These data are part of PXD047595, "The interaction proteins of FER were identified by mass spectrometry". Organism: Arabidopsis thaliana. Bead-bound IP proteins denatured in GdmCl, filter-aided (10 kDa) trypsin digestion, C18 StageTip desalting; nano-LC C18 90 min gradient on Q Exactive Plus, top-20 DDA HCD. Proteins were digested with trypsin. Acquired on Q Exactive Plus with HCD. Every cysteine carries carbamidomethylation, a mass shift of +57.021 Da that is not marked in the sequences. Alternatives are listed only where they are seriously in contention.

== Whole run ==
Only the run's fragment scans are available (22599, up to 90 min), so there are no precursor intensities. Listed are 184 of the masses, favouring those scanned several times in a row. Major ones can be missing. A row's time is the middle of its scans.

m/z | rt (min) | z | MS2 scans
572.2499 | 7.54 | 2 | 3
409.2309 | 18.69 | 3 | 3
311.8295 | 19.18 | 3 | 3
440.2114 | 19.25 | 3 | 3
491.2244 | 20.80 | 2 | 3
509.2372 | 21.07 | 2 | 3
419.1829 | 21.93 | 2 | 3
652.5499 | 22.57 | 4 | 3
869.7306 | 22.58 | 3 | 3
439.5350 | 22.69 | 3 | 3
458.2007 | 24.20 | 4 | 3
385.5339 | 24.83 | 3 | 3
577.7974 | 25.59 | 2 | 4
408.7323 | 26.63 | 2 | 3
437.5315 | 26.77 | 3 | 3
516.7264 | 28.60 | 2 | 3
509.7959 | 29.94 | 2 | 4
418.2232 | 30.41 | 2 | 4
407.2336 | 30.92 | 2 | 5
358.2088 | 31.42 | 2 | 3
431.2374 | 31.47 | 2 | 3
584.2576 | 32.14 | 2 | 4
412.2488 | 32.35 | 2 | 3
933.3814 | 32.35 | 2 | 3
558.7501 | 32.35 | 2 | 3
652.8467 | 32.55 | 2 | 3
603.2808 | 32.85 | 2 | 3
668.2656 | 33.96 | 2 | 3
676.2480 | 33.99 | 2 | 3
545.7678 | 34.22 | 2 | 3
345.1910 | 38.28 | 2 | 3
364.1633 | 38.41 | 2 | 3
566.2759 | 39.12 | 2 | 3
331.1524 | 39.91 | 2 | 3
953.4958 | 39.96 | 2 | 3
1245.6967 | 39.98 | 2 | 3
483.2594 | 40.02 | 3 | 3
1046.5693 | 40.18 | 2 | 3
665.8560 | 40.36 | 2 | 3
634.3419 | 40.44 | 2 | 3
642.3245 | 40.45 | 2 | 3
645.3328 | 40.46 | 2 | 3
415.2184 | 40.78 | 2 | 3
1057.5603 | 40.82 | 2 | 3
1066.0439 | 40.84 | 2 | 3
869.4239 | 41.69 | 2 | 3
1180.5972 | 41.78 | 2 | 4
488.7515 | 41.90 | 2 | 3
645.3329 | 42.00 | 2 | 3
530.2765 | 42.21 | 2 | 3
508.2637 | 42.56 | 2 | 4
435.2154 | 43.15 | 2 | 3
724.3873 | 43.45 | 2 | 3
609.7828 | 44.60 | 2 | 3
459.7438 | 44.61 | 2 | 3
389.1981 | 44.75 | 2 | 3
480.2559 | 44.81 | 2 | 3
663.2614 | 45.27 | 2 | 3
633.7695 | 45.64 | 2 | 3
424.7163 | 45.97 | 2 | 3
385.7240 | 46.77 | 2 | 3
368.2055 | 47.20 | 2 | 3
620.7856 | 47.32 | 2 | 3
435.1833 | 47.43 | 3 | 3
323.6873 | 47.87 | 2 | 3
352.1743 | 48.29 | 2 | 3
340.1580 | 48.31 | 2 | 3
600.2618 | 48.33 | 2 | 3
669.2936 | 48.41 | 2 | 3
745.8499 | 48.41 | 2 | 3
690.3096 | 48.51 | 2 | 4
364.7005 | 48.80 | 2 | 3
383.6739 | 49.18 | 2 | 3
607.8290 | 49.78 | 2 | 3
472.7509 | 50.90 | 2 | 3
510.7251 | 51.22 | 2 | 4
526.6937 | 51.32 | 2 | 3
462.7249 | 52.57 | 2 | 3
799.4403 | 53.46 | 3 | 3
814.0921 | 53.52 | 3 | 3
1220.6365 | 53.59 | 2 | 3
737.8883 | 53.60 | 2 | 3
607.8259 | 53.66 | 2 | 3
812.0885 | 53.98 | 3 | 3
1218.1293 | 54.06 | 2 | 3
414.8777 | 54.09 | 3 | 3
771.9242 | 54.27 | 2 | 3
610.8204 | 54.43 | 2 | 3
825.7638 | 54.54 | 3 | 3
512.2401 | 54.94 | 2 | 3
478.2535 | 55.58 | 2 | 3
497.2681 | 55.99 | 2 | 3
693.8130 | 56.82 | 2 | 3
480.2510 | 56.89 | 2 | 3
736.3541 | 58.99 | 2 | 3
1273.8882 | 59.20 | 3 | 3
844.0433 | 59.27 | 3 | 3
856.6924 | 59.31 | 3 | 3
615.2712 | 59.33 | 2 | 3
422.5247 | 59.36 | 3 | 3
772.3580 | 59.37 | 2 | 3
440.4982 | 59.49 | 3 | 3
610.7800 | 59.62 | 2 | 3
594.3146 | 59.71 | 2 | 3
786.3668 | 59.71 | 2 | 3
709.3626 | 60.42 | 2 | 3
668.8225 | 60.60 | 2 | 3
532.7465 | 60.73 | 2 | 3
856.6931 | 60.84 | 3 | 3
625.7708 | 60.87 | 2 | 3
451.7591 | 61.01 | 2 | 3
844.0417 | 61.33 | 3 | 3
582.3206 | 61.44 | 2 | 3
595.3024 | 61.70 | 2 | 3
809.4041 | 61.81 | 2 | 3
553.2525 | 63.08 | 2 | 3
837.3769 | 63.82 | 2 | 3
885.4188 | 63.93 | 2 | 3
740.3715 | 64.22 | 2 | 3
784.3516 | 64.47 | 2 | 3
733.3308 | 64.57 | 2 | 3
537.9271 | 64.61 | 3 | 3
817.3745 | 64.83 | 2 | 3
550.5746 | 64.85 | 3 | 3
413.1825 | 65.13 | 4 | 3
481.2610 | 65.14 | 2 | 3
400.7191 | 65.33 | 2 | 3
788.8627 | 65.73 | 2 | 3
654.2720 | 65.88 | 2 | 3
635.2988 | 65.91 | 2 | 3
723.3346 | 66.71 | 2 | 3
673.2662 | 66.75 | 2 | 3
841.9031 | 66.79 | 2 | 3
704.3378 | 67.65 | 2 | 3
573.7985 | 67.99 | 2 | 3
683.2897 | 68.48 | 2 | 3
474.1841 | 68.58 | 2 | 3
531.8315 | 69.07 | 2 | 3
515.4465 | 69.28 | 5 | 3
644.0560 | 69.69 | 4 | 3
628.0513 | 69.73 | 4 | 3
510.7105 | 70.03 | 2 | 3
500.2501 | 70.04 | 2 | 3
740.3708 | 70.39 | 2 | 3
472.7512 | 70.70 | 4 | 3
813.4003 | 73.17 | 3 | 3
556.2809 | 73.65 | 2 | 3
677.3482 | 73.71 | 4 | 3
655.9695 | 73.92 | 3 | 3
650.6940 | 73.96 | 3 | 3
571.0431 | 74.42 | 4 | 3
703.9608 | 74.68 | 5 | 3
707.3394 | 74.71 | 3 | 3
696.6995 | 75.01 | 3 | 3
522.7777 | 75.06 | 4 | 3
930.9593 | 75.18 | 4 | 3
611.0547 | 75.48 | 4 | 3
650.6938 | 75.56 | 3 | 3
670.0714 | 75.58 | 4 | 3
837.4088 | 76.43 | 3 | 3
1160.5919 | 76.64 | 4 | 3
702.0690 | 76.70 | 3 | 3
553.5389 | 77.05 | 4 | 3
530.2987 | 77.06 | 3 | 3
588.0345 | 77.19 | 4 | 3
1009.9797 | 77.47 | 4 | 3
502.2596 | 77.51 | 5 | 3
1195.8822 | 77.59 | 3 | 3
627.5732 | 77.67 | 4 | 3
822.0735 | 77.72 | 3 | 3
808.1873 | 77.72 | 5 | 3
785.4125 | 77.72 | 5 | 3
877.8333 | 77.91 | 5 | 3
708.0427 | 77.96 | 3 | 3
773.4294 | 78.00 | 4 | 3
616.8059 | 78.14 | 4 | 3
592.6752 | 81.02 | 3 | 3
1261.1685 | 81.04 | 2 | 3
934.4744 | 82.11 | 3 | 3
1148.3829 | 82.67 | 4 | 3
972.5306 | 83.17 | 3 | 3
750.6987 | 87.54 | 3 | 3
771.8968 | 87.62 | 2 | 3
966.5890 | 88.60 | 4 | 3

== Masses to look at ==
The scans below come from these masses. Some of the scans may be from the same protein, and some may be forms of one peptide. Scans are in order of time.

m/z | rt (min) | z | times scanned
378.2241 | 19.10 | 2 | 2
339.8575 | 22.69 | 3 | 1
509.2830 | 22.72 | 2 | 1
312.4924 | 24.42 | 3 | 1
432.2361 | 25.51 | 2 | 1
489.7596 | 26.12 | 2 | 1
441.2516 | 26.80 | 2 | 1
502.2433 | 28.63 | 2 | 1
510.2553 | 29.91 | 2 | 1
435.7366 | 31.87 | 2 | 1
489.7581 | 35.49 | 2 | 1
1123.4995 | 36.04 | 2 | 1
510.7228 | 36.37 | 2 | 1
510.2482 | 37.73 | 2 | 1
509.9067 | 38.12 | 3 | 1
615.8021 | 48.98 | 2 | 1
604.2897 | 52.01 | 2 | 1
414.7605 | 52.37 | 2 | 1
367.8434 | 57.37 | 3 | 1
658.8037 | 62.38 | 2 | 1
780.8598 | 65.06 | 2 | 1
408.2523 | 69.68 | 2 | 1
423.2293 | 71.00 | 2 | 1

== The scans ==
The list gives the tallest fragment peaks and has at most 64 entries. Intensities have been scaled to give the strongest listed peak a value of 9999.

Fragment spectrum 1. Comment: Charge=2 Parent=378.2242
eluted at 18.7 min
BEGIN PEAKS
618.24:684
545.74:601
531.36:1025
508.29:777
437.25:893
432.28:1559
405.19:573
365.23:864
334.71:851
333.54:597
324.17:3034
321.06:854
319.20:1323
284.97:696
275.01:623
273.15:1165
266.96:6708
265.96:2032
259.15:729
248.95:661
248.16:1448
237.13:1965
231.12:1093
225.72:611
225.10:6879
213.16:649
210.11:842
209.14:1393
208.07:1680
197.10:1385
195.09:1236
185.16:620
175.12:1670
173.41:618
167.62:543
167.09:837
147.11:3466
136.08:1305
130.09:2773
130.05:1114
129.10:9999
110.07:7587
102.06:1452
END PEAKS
Peak labels: 110.07 (immonium H); 129.10 (y1-H2O); 130.09 (y1-NH3); 147.11 (y1); 185.16 (internal-VL-CO); 197.10 (a2); 209.14 (internal-HV-CO); 213.16 (internal-VL); 225.10 (b2); 237.13 (internal-HV); 248.16 (y2); 319.20 (y3); 324.17 (b3); 334.71 (y6²⁺); 432.28 (y4); 437.25 (b4); 508.29 (b5); 531.36 (y5)
Top candidate: SHVLATK, probability 99%

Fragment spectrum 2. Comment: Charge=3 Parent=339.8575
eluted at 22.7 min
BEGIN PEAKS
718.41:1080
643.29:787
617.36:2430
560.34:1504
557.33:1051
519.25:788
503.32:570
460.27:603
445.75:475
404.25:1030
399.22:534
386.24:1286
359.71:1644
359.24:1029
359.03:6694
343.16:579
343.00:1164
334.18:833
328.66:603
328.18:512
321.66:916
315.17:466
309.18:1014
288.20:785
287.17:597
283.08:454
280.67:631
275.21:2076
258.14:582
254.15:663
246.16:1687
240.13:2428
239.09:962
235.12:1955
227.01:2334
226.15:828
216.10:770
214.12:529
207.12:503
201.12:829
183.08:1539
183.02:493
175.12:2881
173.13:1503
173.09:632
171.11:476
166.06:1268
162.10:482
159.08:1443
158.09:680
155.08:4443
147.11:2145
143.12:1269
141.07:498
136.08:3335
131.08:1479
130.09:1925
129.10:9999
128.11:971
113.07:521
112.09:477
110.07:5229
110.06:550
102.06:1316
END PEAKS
Peak labels: 102.06 (a1); 129.10 (y1-H2O); 130.09 (y1-NH3); 147.11 (y1); 173.09 (a2); 183.08 (b2-H2O); 214.12 (internal-GGV); 216.10 (internal-TGG); 240.13 (internal-VTG-H2O); 258.14 (internal-VTG); 275.21 (y2); 280.67 (y5²⁺); 309.18 (y6²⁺); 315.17 (internal-VTGG); 334.18 (prec-NH3³⁺); 343.16 (internal-GGVE); 359.71 (y7²⁺); 386.24 (y3-H2O); 404.25 (y3); 503.32 (y4); 560.34 (y5); 617.36 (y6); 718.41 (y7)
Top candidate: EAVTGGVEKK, probability 99%

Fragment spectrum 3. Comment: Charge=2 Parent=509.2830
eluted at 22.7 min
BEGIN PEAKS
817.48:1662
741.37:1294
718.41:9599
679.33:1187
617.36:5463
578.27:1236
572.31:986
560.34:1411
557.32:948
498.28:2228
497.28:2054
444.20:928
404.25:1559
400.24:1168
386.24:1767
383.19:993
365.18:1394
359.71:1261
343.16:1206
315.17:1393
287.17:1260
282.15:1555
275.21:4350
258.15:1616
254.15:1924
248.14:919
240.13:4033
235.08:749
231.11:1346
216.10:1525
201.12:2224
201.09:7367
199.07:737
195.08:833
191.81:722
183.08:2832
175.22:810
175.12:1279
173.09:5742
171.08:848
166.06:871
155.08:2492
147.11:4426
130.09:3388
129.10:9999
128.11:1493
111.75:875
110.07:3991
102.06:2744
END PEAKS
Same neutral mass as scan 2, in a different charge state and at about the same time. Shared peaks include scan 2's y1, y2, y3, y5, y6, y7 and y7²⁺.
Peak labels: 102.06 (a1); 129.10 (y1-H2O); 130.09 (y1-NH3); 147.11 (y1); 173.09 (a2); 183.08 (b2-H2O); 201.09 (b2); 201.12 (internal-VT); 216.10 (internal-TGG); 240.13 (internal-EK-H2O); 258.15 (internal-EK); 275.21 (y2); 282.15 (b3-H2O); 315.17 (internal-VTGG); 343.16 (internal-GGVE); 359.71 (y7²⁺); 383.19 (b4-H2O); 386.24 (y3-H2O); 400.24 (y8-H2O²⁺); 404.25 (y3); 560.34 (y5); 617.36 (y6); 718.41 (y7); 817.48 (y8)
Top candidate: EAVTGGVEKK, probability 99%

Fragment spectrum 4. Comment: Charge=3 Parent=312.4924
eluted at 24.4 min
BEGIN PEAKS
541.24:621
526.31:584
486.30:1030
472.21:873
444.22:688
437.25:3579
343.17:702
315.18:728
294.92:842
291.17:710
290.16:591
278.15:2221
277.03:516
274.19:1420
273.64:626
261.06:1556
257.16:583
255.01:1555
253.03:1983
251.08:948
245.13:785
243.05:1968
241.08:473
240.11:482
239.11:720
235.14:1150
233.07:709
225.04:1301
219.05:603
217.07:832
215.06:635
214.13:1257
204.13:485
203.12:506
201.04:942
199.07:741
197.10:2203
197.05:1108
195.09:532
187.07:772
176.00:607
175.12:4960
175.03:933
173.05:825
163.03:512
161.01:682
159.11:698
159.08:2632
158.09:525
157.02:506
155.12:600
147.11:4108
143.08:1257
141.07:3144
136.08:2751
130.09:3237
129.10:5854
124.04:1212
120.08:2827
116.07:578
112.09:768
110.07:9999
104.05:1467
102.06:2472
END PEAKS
Peak labels: 102.06 (immonium E); 104.05 (immonium M); 112.09 (immonium R-NH3); 129.10 (y1-H2O); 130.09 (y1-NH3); 147.11 (y1); 197.10 (b2-NH3); 214.13 (b2); 278.15 (y2); 315.18 (a3); 343.17 (b3); 444.22 (a4); 472.21 (b4); 541.24 (b5-H2O)
Top candidate: GREESVMK, probability 99%

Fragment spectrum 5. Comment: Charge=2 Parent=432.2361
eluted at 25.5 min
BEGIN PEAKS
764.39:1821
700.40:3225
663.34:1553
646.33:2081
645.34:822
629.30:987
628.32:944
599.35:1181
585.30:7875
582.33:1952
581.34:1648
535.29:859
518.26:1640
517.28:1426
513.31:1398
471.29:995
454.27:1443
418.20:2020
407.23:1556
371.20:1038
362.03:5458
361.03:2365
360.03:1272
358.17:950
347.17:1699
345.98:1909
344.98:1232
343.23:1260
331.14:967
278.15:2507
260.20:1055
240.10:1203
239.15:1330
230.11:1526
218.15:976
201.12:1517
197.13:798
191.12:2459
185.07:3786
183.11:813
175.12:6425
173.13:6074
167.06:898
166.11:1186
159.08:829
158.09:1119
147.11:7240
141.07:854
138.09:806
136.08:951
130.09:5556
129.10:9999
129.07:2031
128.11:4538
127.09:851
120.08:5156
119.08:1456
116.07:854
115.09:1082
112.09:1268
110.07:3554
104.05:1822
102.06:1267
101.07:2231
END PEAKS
Peak labels: 101.07 (immonium Q); 104.05 (immonium M); 129.10 (y1-H2O); 130.09 (y1-NH3); 147.11 (y1); 173.13 (a2); 183.11 (b2-H2O); 201.12 (b2); 260.20 (y2); 343.23 (y3-CH4SO); 358.17 (internal-TQQ); 407.23 (y3); 471.29 (y4-CH4SO); 517.28 (y4-H2O); 518.26 (y4-NH3); 535.29 (y4); 599.35 (y5-CH4SO); 646.33 (y5-NH3); 663.34 (y5); 700.40 (y6-CH4SO); 764.39 (y6)
Top candidate: VTQQM[Oxidation]LK, probability 99%

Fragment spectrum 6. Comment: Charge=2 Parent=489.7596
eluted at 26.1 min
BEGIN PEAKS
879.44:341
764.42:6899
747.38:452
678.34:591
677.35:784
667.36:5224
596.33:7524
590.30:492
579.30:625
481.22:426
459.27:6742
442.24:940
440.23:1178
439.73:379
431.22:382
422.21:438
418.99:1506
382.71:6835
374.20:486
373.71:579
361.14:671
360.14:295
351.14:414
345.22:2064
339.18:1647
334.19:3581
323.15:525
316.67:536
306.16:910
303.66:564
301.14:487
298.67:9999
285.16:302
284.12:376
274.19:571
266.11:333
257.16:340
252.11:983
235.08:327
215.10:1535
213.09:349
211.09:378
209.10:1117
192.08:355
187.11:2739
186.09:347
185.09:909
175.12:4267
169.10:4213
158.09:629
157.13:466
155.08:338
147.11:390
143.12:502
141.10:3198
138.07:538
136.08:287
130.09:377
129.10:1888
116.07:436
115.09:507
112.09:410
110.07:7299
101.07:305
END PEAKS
Peak labels: 110.07 (immonium H); 112.09 (immonium R-NH3); 141.10 (internal-PA-CO); 158.09 (y1-NH3); 169.10 (internal-PA); 175.12 (y1); 185.09 (internal-DP-CO); 186.09 (internal-NA); 187.11 (a2); 209.10 (internal-AH); 213.09 (internal-DP); 215.10 (b2); 252.11 (internal-HN); 257.16 (y2-NH3); 274.19 (y2); 284.12 (internal-DPA); 285.16 (internal-NAV); 298.67 (y5²⁺); 306.16 (internal-PAH); 323.15 (internal-AHN); 334.19 (y6²⁺); 345.22 (y3); 374.20 (y7-NH3²⁺); 382.71 (y7²⁺); 422.21 (internal-HNAV); 431.22 (y8-H2O²⁺); 440.23 (y8²⁺); 442.24 (y4-NH3); 459.27 (y4); 579.30 (y5-NH3); 590.30 (internal-PAHNAV); 596.33 (y5); 667.36 (y6); 747.38 (y7-NH3); 764.42 (y7); 879.44 (y8)
Top candidate: VDPAHNAVR, probability 99%

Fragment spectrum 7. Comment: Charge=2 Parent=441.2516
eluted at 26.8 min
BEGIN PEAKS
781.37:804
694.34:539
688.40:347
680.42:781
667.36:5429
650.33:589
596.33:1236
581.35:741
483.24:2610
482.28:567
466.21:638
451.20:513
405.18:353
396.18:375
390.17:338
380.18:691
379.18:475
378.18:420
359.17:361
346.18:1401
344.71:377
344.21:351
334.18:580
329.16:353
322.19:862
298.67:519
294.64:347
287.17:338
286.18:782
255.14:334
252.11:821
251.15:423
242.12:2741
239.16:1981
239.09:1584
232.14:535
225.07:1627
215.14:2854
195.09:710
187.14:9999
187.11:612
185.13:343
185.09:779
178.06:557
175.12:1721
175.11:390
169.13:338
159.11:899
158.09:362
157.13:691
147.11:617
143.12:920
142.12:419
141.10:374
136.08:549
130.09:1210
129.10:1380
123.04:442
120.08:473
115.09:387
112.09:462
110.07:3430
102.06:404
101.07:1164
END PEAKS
Peak labels: 110.07 (immonium H); 112.09 (immonium R-NH3); 157.13 (internal-IA-CO); 158.09 (y1-NH3); 175.12 (y1); 185.13 (internal-IA); 187.14 (a2); 215.14 (b2); 232.14 (y2); 242.12 (y4²⁺); 251.15 (internal-IH); 252.11 (internal-HN); 286.18 (b3); 298.67 (y5²⁺); 322.19 (internal-AIH); 329.16 (y3-NH3); 334.18 (y6²⁺); 346.18 (y3); 466.21 (y4-NH3); 483.24 (y4); 596.33 (y5); 650.33 (y6-NH3); 667.36 (y6)
Top candidate: TIAIHNGR, probability 99%

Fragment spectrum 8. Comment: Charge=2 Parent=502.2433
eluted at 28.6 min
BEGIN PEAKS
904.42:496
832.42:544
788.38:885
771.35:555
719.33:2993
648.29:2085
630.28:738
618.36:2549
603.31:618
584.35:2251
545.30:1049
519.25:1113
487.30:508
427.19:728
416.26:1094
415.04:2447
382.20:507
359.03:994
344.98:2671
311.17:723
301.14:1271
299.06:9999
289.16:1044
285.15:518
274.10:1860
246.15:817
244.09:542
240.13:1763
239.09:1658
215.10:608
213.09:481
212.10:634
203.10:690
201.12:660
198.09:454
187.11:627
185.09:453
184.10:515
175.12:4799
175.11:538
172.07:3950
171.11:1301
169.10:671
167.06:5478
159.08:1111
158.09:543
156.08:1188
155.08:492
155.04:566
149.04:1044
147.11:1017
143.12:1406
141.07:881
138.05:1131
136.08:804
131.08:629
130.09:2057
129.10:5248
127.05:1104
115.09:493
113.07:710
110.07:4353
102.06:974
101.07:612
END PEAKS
Peak labels: 102.06 (immonium E); 155.04 (b2-NH3); 158.09 (y1-NH3); 172.07 (b2); 175.12 (y1); 285.15 (b3); 289.16 (y2); 519.25 (y4); 630.28 (y5-H2O); 648.29 (y5); 719.33 (y6); 832.42 (y7)
Top candidate: GNLAETENR, probability 99%

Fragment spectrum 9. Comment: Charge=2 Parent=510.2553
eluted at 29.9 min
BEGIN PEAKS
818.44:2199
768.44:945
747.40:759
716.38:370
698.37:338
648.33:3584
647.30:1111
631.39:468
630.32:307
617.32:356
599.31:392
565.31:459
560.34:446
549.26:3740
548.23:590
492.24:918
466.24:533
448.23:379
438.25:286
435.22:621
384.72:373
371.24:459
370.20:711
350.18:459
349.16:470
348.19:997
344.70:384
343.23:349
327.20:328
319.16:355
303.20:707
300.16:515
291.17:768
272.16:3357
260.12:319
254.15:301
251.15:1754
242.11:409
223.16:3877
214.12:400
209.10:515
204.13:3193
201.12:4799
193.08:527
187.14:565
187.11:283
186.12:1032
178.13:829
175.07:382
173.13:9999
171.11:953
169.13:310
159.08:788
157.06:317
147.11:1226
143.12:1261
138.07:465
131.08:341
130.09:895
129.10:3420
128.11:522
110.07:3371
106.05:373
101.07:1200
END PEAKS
Peak labels: 129.10 (y1-H2O); 130.09 (y1-NH3); 131.08 (a2); 147.11 (y1); 159.08 (b2); 186.12 (y2-H2O); 187.11 (y2-NH3); 204.13 (y2); 242.11 (b3-H2O); 260.12 (b3); 319.16 (y3); 548.23 (y5); 647.30 (y6)
Top candidate: TGTIVNDDGK, probability 90%

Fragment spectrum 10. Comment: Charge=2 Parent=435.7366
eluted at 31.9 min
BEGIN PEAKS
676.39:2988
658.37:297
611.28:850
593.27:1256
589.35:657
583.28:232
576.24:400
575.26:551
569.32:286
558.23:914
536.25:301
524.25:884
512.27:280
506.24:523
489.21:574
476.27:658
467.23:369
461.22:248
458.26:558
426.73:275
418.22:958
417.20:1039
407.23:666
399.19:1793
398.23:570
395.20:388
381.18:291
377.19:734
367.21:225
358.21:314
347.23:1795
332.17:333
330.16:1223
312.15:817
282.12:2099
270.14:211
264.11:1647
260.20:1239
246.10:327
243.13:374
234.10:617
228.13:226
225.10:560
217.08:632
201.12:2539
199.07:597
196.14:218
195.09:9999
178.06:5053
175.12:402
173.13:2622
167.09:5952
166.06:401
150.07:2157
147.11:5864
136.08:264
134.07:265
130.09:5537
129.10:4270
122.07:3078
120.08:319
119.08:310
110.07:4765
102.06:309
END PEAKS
Peak labels: 102.06 (immonium E); 110.07 (immonium H); 129.10 (y1-H2O); 130.09 (y1-NH3); 147.11 (y1); 167.09 (a2); 173.13 (internal-SL-CO); 195.09 (b2); 199.07 (internal-ES-H2O); 201.12 (internal-SL); 217.08 (internal-ES); 225.10 (internal-HS); 243.13 (internal-LE); 260.20 (y2); 264.11 (b3-H2O); 282.12 (b3); 312.15 (internal-SLE-H2O); 330.16 (internal-SLE); 347.23 (y3); 367.21 (a4); 377.19 (b4-H2O); 395.20 (b4); 398.23 (y7-H2O²⁺); 407.23 (y7²⁺); 417.20 (internal-SLES); 426.73 (prec-H2O²⁺); 458.26 (y4-H2O); 467.23 (internal-HSLE); 476.27 (y4); 506.24 (b5-H2O); 524.25 (b5); 583.28 (a6); 589.35 (y5); 593.27 (b6-H2O); 611.28 (b6); 658.37 (y6-H2O); 676.39 (y6)
Top candidate: GHSLESIK, probability 99%

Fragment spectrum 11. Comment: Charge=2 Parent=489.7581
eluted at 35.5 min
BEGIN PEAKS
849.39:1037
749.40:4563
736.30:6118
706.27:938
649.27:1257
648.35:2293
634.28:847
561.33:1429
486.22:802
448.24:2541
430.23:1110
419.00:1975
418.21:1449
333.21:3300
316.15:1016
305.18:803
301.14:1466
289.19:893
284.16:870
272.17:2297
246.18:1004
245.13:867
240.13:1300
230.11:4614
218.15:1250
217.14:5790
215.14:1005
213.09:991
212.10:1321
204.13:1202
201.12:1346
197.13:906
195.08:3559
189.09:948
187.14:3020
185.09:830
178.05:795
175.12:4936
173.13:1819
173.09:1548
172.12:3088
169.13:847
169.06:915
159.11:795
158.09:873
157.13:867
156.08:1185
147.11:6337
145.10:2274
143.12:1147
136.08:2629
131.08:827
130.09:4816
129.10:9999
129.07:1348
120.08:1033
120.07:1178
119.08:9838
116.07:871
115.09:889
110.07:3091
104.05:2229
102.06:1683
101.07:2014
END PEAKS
Peak labels: 101.07 (immonium Q); 129.10 (y1-H2O); 130.09 (y1-NH3); 147.11 (y1); 212.10 (b2-H2O); 213.09 (b2-NH3); 230.11 (b2); 246.18 (y2); 316.15 (internal-SID); 333.21 (y3); 430.23 (y4-H2O); 448.24 (y4); 561.33 (y5); 648.35 (y6); 749.40 (y7)
Top candidate: TQTSIDSVK, probability 99%

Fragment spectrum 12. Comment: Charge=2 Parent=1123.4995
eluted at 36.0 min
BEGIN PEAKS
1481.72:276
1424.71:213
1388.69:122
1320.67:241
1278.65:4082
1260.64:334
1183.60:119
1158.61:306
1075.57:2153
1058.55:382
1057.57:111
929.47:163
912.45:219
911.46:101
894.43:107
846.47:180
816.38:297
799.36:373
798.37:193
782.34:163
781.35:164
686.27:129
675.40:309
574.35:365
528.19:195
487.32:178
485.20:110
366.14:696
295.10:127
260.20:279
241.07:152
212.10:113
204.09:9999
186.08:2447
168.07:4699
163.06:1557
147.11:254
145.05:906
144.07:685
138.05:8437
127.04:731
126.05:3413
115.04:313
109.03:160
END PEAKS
Peak labels: no ion series assigned
Top candidate: not identified

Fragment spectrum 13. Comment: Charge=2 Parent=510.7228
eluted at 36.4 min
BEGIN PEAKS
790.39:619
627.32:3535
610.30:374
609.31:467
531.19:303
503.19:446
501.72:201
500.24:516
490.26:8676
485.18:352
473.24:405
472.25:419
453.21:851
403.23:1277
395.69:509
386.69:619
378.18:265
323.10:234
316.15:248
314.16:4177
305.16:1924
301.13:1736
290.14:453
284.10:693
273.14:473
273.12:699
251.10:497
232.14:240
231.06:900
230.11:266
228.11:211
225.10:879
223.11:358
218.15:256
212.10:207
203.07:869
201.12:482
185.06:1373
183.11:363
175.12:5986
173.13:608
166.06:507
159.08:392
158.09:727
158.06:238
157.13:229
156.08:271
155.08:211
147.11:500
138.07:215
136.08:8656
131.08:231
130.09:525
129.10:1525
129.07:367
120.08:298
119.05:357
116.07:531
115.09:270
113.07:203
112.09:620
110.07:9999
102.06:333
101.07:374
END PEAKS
Peak labels: 110.07 (immonium H); 112.09 (immonium R-NH3); 136.08 (immonium Y); 158.09 (y1-NH3); 173.13 (internal-SL-CO); 175.12 (y1); 183.11 (internal-SL-H2O); 201.12 (internal-SL); 203.07 (a2); 225.10 (internal-HS); 231.06 (b2); 273.12 (y2-NH3); 273.14 (internal-YH-CO); 290.14 (y2); 301.13 (internal-YH); 305.16 (y5-H2O²⁺); 314.16 (y5²⁺); 316.15 (internal-SLD); 386.69 (y6-H2O²⁺); 395.69 (y6²⁺); 403.23 (y3); 453.21 (y7²⁺); 472.25 (y4-H2O); 473.24 (y4-NH3); 490.26 (y4); 501.72 (prec-H2O²⁺); 503.19 (a4); 531.19 (b4); 609.31 (y5-H2O); 610.30 (y5-NH3); 627.32 (y5); 790.39 (y6)
Top candidate: DDYHSLDR, probability 99%

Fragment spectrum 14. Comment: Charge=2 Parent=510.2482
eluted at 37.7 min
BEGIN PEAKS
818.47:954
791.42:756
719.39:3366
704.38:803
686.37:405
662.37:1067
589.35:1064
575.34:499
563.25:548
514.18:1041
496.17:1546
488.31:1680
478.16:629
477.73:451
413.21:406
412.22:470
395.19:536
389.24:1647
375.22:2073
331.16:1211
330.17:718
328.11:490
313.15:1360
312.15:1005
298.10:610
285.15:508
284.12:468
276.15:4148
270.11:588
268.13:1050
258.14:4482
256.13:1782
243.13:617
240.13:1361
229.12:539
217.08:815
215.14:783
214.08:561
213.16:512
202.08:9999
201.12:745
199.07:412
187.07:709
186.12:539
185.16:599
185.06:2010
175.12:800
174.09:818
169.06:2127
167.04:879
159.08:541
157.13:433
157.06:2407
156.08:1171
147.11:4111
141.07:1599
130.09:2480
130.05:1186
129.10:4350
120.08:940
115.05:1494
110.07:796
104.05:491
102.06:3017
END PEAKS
Peak labels: 102.06 (a1); 129.10 (y1-H2O); 130.09 (y1-NH3); 147.11 (y1); 159.08 (a2); 169.06 (b2-H2O); 187.07 (b2); 258.14 (y2-H2O); 276.15 (y2); 298.10 (b3-H2O); 312.15 (internal-DTL-H2O); 330.17 (internal-DTL); 375.22 (y3); 488.31 (y4); 514.18 (b5-H2O); 589.35 (y5); 686.37 (y6-H2O); 704.38 (y6)
Top candidate: EGEDTLVEK, probability 99%

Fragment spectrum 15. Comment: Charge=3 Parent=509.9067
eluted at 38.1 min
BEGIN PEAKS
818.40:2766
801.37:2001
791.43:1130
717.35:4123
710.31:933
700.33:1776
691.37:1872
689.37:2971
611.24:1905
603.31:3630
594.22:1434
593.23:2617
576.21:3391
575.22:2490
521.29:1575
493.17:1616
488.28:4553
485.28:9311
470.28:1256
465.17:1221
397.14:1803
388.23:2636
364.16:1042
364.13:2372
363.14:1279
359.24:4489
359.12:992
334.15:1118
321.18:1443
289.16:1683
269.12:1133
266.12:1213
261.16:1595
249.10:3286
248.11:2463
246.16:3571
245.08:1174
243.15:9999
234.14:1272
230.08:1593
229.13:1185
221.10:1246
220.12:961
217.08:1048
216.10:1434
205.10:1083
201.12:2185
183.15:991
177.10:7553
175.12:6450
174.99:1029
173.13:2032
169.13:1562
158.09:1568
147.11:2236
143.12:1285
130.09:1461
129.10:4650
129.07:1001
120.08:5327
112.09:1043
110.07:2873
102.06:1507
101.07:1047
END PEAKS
Peak labels: 101.07 (a1); 102.06 (immonium E); 110.07 (immonium H); 112.09 (immonium R-NH3); 158.09 (y1-NH3); 175.12 (y1); 229.13 (y2-NH3); 246.16 (y2); 248.11 (b2-H2O); 249.10 (b2-NH3); 266.12 (b2); 359.12 (internal-NDE); 359.24 (y3); 363.14 (b3-H2O); 364.13 (b3-NH3); 488.28 (y4); 493.17 (b4-NH3); 593.23 (b5-H2O); 594.22 (b5-NH3); 603.31 (y5); 611.24 (b5); 700.33 (y12²⁺); 710.31 (b6); 717.35 (y6); 801.37 (y7-NH3); 818.40 (y7)
Top candidate: QHDETVTNDEIAR, probability 99%

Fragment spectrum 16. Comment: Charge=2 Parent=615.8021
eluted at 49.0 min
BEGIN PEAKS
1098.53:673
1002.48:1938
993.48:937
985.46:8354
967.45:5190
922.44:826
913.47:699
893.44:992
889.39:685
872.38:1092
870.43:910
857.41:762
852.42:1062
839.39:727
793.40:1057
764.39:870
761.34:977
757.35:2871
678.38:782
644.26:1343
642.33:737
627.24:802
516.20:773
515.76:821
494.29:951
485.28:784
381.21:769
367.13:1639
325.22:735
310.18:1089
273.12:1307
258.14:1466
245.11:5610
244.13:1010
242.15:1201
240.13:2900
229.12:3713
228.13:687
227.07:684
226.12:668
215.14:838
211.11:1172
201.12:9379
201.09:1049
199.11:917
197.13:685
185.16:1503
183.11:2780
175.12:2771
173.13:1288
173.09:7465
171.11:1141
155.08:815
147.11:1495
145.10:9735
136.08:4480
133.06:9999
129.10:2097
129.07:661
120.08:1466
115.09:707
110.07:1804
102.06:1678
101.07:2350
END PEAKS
Peak labels: 101.07 (immonium Q); 102.06 (a1); 133.06 (y1); 201.12 (a2); 211.11 (b2-H2O); 228.13 (y2-H2O); 229.12 (b2); 516.20 (internal-REDD); 761.34 (y6); 852.42 (b7-H2O); 870.43 (b7); 872.38 (y7-NH3); 889.39 (y7); 967.45 (b8-H2O); 985.46 (b8); 1002.48 (y8); 1098.53 (b9)
Top candidate: EVLQREDDLN, probability 99%

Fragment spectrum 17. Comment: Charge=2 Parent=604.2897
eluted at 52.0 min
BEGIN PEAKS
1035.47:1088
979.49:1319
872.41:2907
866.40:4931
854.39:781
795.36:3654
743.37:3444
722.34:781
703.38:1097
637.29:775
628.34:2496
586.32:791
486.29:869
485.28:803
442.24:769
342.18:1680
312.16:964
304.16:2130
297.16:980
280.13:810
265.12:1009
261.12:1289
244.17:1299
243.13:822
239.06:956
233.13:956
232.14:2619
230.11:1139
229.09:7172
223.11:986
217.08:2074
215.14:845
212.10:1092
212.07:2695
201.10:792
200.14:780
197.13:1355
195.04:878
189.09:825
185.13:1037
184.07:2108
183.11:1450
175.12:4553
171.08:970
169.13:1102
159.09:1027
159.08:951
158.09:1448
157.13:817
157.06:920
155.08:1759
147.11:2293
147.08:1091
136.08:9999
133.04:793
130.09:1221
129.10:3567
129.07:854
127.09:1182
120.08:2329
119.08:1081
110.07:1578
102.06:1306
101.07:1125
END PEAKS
Peak labels: 102.06 (immonium E); 120.08 (immonium F); 158.09 (y1-NH3); 175.12 (y1); 201.10 (a2); 212.07 (b2-NH3); 212.10 (internal-AGT-H2O); 229.09 (b2); 230.11 (internal-AGT); 304.16 (y2); 342.18 (b3); 637.29 (y5); 795.36 (y7); 866.40 (y8); 979.49 (y9)
Top candidate: NNIAGTGFEER, probability 99%

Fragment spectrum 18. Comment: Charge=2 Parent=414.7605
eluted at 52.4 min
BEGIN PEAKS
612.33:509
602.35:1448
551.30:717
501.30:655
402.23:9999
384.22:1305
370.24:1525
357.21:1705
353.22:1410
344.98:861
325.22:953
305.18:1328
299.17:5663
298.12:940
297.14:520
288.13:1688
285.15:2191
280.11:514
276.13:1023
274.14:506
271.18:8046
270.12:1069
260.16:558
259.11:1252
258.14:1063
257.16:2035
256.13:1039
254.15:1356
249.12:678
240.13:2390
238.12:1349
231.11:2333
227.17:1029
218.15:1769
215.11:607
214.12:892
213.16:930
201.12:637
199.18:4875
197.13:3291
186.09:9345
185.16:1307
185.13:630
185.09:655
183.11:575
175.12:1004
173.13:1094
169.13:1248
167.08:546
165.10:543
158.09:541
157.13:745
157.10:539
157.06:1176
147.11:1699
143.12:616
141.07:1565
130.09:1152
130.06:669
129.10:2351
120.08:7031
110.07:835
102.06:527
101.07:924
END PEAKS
Peak labels: 129.10 (y1-H2O); 130.09 (y1-NH3); 147.11 (y1); 199.18 (a2); 201.12 (y2-NH3); 218.15 (y2); 227.17 (b2); 238.12 (internal-PSA-H2O); 256.13 (internal-PSA); 305.18 (y3); 384.22 (y4-H2O); 402.23 (y4); 501.30 (y5); 602.35 (y6)
Top candidate: LLTVPSAK, probability 90%

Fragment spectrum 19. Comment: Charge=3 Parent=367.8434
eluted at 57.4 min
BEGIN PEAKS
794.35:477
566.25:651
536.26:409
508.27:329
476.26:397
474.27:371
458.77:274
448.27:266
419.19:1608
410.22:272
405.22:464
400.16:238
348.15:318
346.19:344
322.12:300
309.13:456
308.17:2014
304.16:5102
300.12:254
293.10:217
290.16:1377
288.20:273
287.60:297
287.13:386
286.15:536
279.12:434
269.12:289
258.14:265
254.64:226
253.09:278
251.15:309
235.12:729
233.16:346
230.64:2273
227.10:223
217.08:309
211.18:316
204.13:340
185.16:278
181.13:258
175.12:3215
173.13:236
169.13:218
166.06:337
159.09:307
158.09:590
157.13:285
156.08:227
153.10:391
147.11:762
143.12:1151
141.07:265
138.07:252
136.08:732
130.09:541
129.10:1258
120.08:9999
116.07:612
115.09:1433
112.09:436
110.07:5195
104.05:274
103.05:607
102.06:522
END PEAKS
Peak labels: 102.06 (immonium E); 104.05 (immonium M); 110.07 (immonium H); 112.09 (immonium R-NH3); 120.08 (immonium F); 143.12 (a2); 153.10 (b2-H2O); 158.09 (y1-NH3); 175.12 (y1); 235.12 (internal-HP); 251.15 (internal-LH); 286.15 (y2-H2O); 287.13 (y2-NH3); 290.16 (b3-H2O); 304.16 (y2); 308.17 (b3); 405.22 (b4); 419.19 (y3); 566.25 (y4); 794.35 (y6)
Top candidate: GLHPMFDER, probability 99%

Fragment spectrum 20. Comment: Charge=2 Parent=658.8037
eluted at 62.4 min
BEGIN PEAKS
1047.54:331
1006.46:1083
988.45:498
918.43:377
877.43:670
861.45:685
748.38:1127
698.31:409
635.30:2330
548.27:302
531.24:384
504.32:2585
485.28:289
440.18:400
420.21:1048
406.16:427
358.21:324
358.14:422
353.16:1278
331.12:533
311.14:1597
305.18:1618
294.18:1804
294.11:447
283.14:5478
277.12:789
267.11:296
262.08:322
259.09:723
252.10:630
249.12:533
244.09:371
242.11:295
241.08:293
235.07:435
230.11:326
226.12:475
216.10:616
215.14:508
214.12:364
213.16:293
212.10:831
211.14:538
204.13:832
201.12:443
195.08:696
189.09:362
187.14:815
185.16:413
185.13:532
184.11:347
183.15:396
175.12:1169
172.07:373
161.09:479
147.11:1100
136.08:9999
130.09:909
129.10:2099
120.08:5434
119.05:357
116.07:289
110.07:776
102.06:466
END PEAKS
Peak labels: 102.06 (immonium E); 120.08 (immonium F); 129.10 (y1-H2O); 130.09 (y1-NH3); 136.08 (immonium Y); 147.11 (y1); 201.12 (internal-IS); 204.13 (y2); 216.10 (internal-SQ); 241.08 (internal-EE-H2O); 244.09 (internal-QD); 249.12 (internal-FE-CO); 259.09 (internal-EE); 277.12 (internal-FE); 283.14 (a2); 305.18 (y3); 311.14 (b2); 331.12 (internal-SQD); 406.16 (internal-FEE); 420.21 (y4); 440.18 (b3); 531.24 (y5-NH3); 548.27 (y5); 635.30 (y6); 748.38 (y7); 877.43 (y8); 988.45 (y9-H2O); 1006.46 (y9)
Top candidate: YFEEISQDTGK, probability 99%

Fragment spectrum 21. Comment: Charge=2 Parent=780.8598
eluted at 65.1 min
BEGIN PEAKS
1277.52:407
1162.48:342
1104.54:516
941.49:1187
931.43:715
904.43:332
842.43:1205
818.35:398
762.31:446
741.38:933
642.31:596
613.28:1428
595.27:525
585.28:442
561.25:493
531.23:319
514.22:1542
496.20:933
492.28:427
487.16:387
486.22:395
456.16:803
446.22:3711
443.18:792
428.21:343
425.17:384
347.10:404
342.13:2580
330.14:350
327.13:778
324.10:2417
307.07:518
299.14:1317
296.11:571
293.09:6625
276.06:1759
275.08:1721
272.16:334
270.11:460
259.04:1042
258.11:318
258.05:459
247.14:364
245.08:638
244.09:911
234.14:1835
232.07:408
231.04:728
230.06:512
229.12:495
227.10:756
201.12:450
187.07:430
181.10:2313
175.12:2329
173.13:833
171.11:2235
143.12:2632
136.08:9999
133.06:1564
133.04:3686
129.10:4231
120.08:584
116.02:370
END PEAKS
Peak labels: 129.10 (y1-H2O); 133.04 (immonium C(cam)); 143.12 (a2); 171.11 (b2); 234.14 (y2); 428.21 (y4-H2O); 446.22 (y4); 561.25 (y5); 818.35 (y7); 931.43 (y8); 1162.48 (y10); 1277.52 (y11)
Top candidate: AVLDACLEQDPDSK, probability 90%

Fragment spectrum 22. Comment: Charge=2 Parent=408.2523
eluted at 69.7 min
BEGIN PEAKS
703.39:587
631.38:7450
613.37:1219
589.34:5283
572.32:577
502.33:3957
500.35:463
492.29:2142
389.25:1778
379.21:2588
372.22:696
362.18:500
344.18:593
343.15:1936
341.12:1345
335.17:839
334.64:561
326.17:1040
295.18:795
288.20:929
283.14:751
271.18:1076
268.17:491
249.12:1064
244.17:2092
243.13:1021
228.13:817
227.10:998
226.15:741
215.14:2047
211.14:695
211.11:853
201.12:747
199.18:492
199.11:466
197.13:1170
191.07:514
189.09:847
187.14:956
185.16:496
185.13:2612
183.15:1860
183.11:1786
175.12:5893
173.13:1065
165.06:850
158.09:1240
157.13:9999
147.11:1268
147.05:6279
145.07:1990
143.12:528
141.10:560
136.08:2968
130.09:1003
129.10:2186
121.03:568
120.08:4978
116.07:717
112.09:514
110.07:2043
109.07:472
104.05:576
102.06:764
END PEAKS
Peak labels: 102.06 (immonium E); 112.09 (immonium R-NH3); 157.13 (a2); 158.09 (y1-NH3); 175.12 (y1); 185.13 (b2); 271.18 (y2-NH3); 288.20 (y2); 326.17 (internal-ELT-H2O); 344.18 (internal-ELT); 372.22 (y3-NH3); 389.25 (y3); 502.33 (y4); 613.37 (y5-H2O); 631.38 (y5)
Top candidate: ALELTLR, probability 99%

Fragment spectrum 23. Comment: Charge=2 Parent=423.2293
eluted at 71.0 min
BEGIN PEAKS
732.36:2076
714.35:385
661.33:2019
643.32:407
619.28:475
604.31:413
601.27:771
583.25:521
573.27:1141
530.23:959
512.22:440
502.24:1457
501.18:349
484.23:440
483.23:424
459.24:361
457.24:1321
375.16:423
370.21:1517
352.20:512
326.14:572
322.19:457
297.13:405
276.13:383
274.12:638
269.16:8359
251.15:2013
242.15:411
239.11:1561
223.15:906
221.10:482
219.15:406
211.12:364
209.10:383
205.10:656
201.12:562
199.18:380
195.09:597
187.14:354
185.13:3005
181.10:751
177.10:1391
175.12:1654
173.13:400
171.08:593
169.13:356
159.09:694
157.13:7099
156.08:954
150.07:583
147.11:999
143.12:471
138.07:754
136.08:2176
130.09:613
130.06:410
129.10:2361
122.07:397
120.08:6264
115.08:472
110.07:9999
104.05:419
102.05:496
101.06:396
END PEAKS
Peak labels: 110.07 (immonium H); 120.08 (immonium F); 157.13 (a2); 177.10 (internal-GF-CO); 185.13 (b2); 205.10 (internal-GF); 211.12 (internal-TH-CO); 221.10 (internal-TH-H2O); 239.11 (internal-TH); 242.15 (b3); 251.15 (y2-H2O); 269.16 (y2); 276.13 (internal-AGF); 326.14 (internal-STH); 352.20 (y3-H2O); 370.21 (y3); 457.24 (y4); 604.31 (y5); 643.32 (y6-H2O); 661.33 (y6); 714.35 (b7); 732.36 (y7)
Top candidate: IAGFSTHL, probability 99%

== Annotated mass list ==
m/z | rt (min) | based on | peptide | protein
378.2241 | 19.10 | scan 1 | SHVLATK | SAM1 (or a close relative)
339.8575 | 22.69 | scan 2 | EAVTGGVEKK | At2g28720
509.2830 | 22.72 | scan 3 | EAVTGGVEKK | At2g28720
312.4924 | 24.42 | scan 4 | GREESVMK | VHA-A
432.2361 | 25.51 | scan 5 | VTQQM[Oxidation]LK | At1g32060
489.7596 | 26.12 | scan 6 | VDPAHNAVR | RPL15A (or a close relative)
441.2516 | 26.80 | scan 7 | TIAIHNGR | rps19
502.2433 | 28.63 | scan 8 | GNLAETENR | KRT17 of Homo sapiens (or a close relative), a contaminant
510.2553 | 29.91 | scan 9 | TGTIVNDDGK | ERF1-2
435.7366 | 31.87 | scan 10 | GHSLESIK | At1g32060
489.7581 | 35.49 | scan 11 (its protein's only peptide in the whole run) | TQTSIDSVK | glucan endo-1,3-beta-D-glucosidase (A0A178VAF7) (rests on one peptide)
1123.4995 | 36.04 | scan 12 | unknown | -
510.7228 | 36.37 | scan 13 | DDYHSLDR | At1g32060
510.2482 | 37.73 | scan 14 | EGEDTLVEK | VHA-A
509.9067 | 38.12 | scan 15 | QHDETVTNDEIAR | SAM1 (or a close relative)
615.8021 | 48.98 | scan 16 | EVLQREDDLN | VHA-A
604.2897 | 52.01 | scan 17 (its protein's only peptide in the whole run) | NNIAGTGFEER | PDLP2 (rests on one peptide)
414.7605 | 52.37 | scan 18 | LLTVPSAK | RPS12A (or a close relative)
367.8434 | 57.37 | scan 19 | GLHPMFDER | At1g32060
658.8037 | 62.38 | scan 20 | YFEEISQDTGK | ERF1-2 (or a close relative)
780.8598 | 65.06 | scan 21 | AVLDACLEQDPDSK | SAM1 (or a close relative)
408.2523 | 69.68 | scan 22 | ALELTLR | RPS12A
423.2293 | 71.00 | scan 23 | IAGFSTHL | RPS17A (or a close relative)

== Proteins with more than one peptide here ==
- Scans 1, 15 and 21: 3 peptides of S-adenosylmethionine synthase 1 (SAM1, P23686). These scans cover residues 26-39, 141-147 and 196-208 of its 393 residues. Each could also come from a close relative.
- Scans 4, 14 and 16: 3 peptides of V-type proton ATPase catalytic subunit A (VHA-A, O23654). These scans cover residues 303-310, 484-493 and 595-603 of its 623 residues.
- Scans 5, 10, 13 and 19: 4 peptides of Phosphoribulokinase, chloroplastic (At1g32060, P25697). These scans cover residues 102-109, 171-179, 210-217 and 347-353 of its 395 residues.
- Scans 9 and 20: 2 peptides of Eukaryotic peptide chain release factor subunit 1-2 (ERF1-2, Q9LPV8). These scans cover residues 94-103 and 289-299 of its 434 residues. 1 of the peptides could also come from a close relative.
- Scans 18 and 22: 2 peptides of Small ribosomal subunit protein eS12z (RPS12A, Q9S9P1). These scans cover residues 30-36 and 89-96 of its 144 residues. 1 of the peptides could also come from a close relative.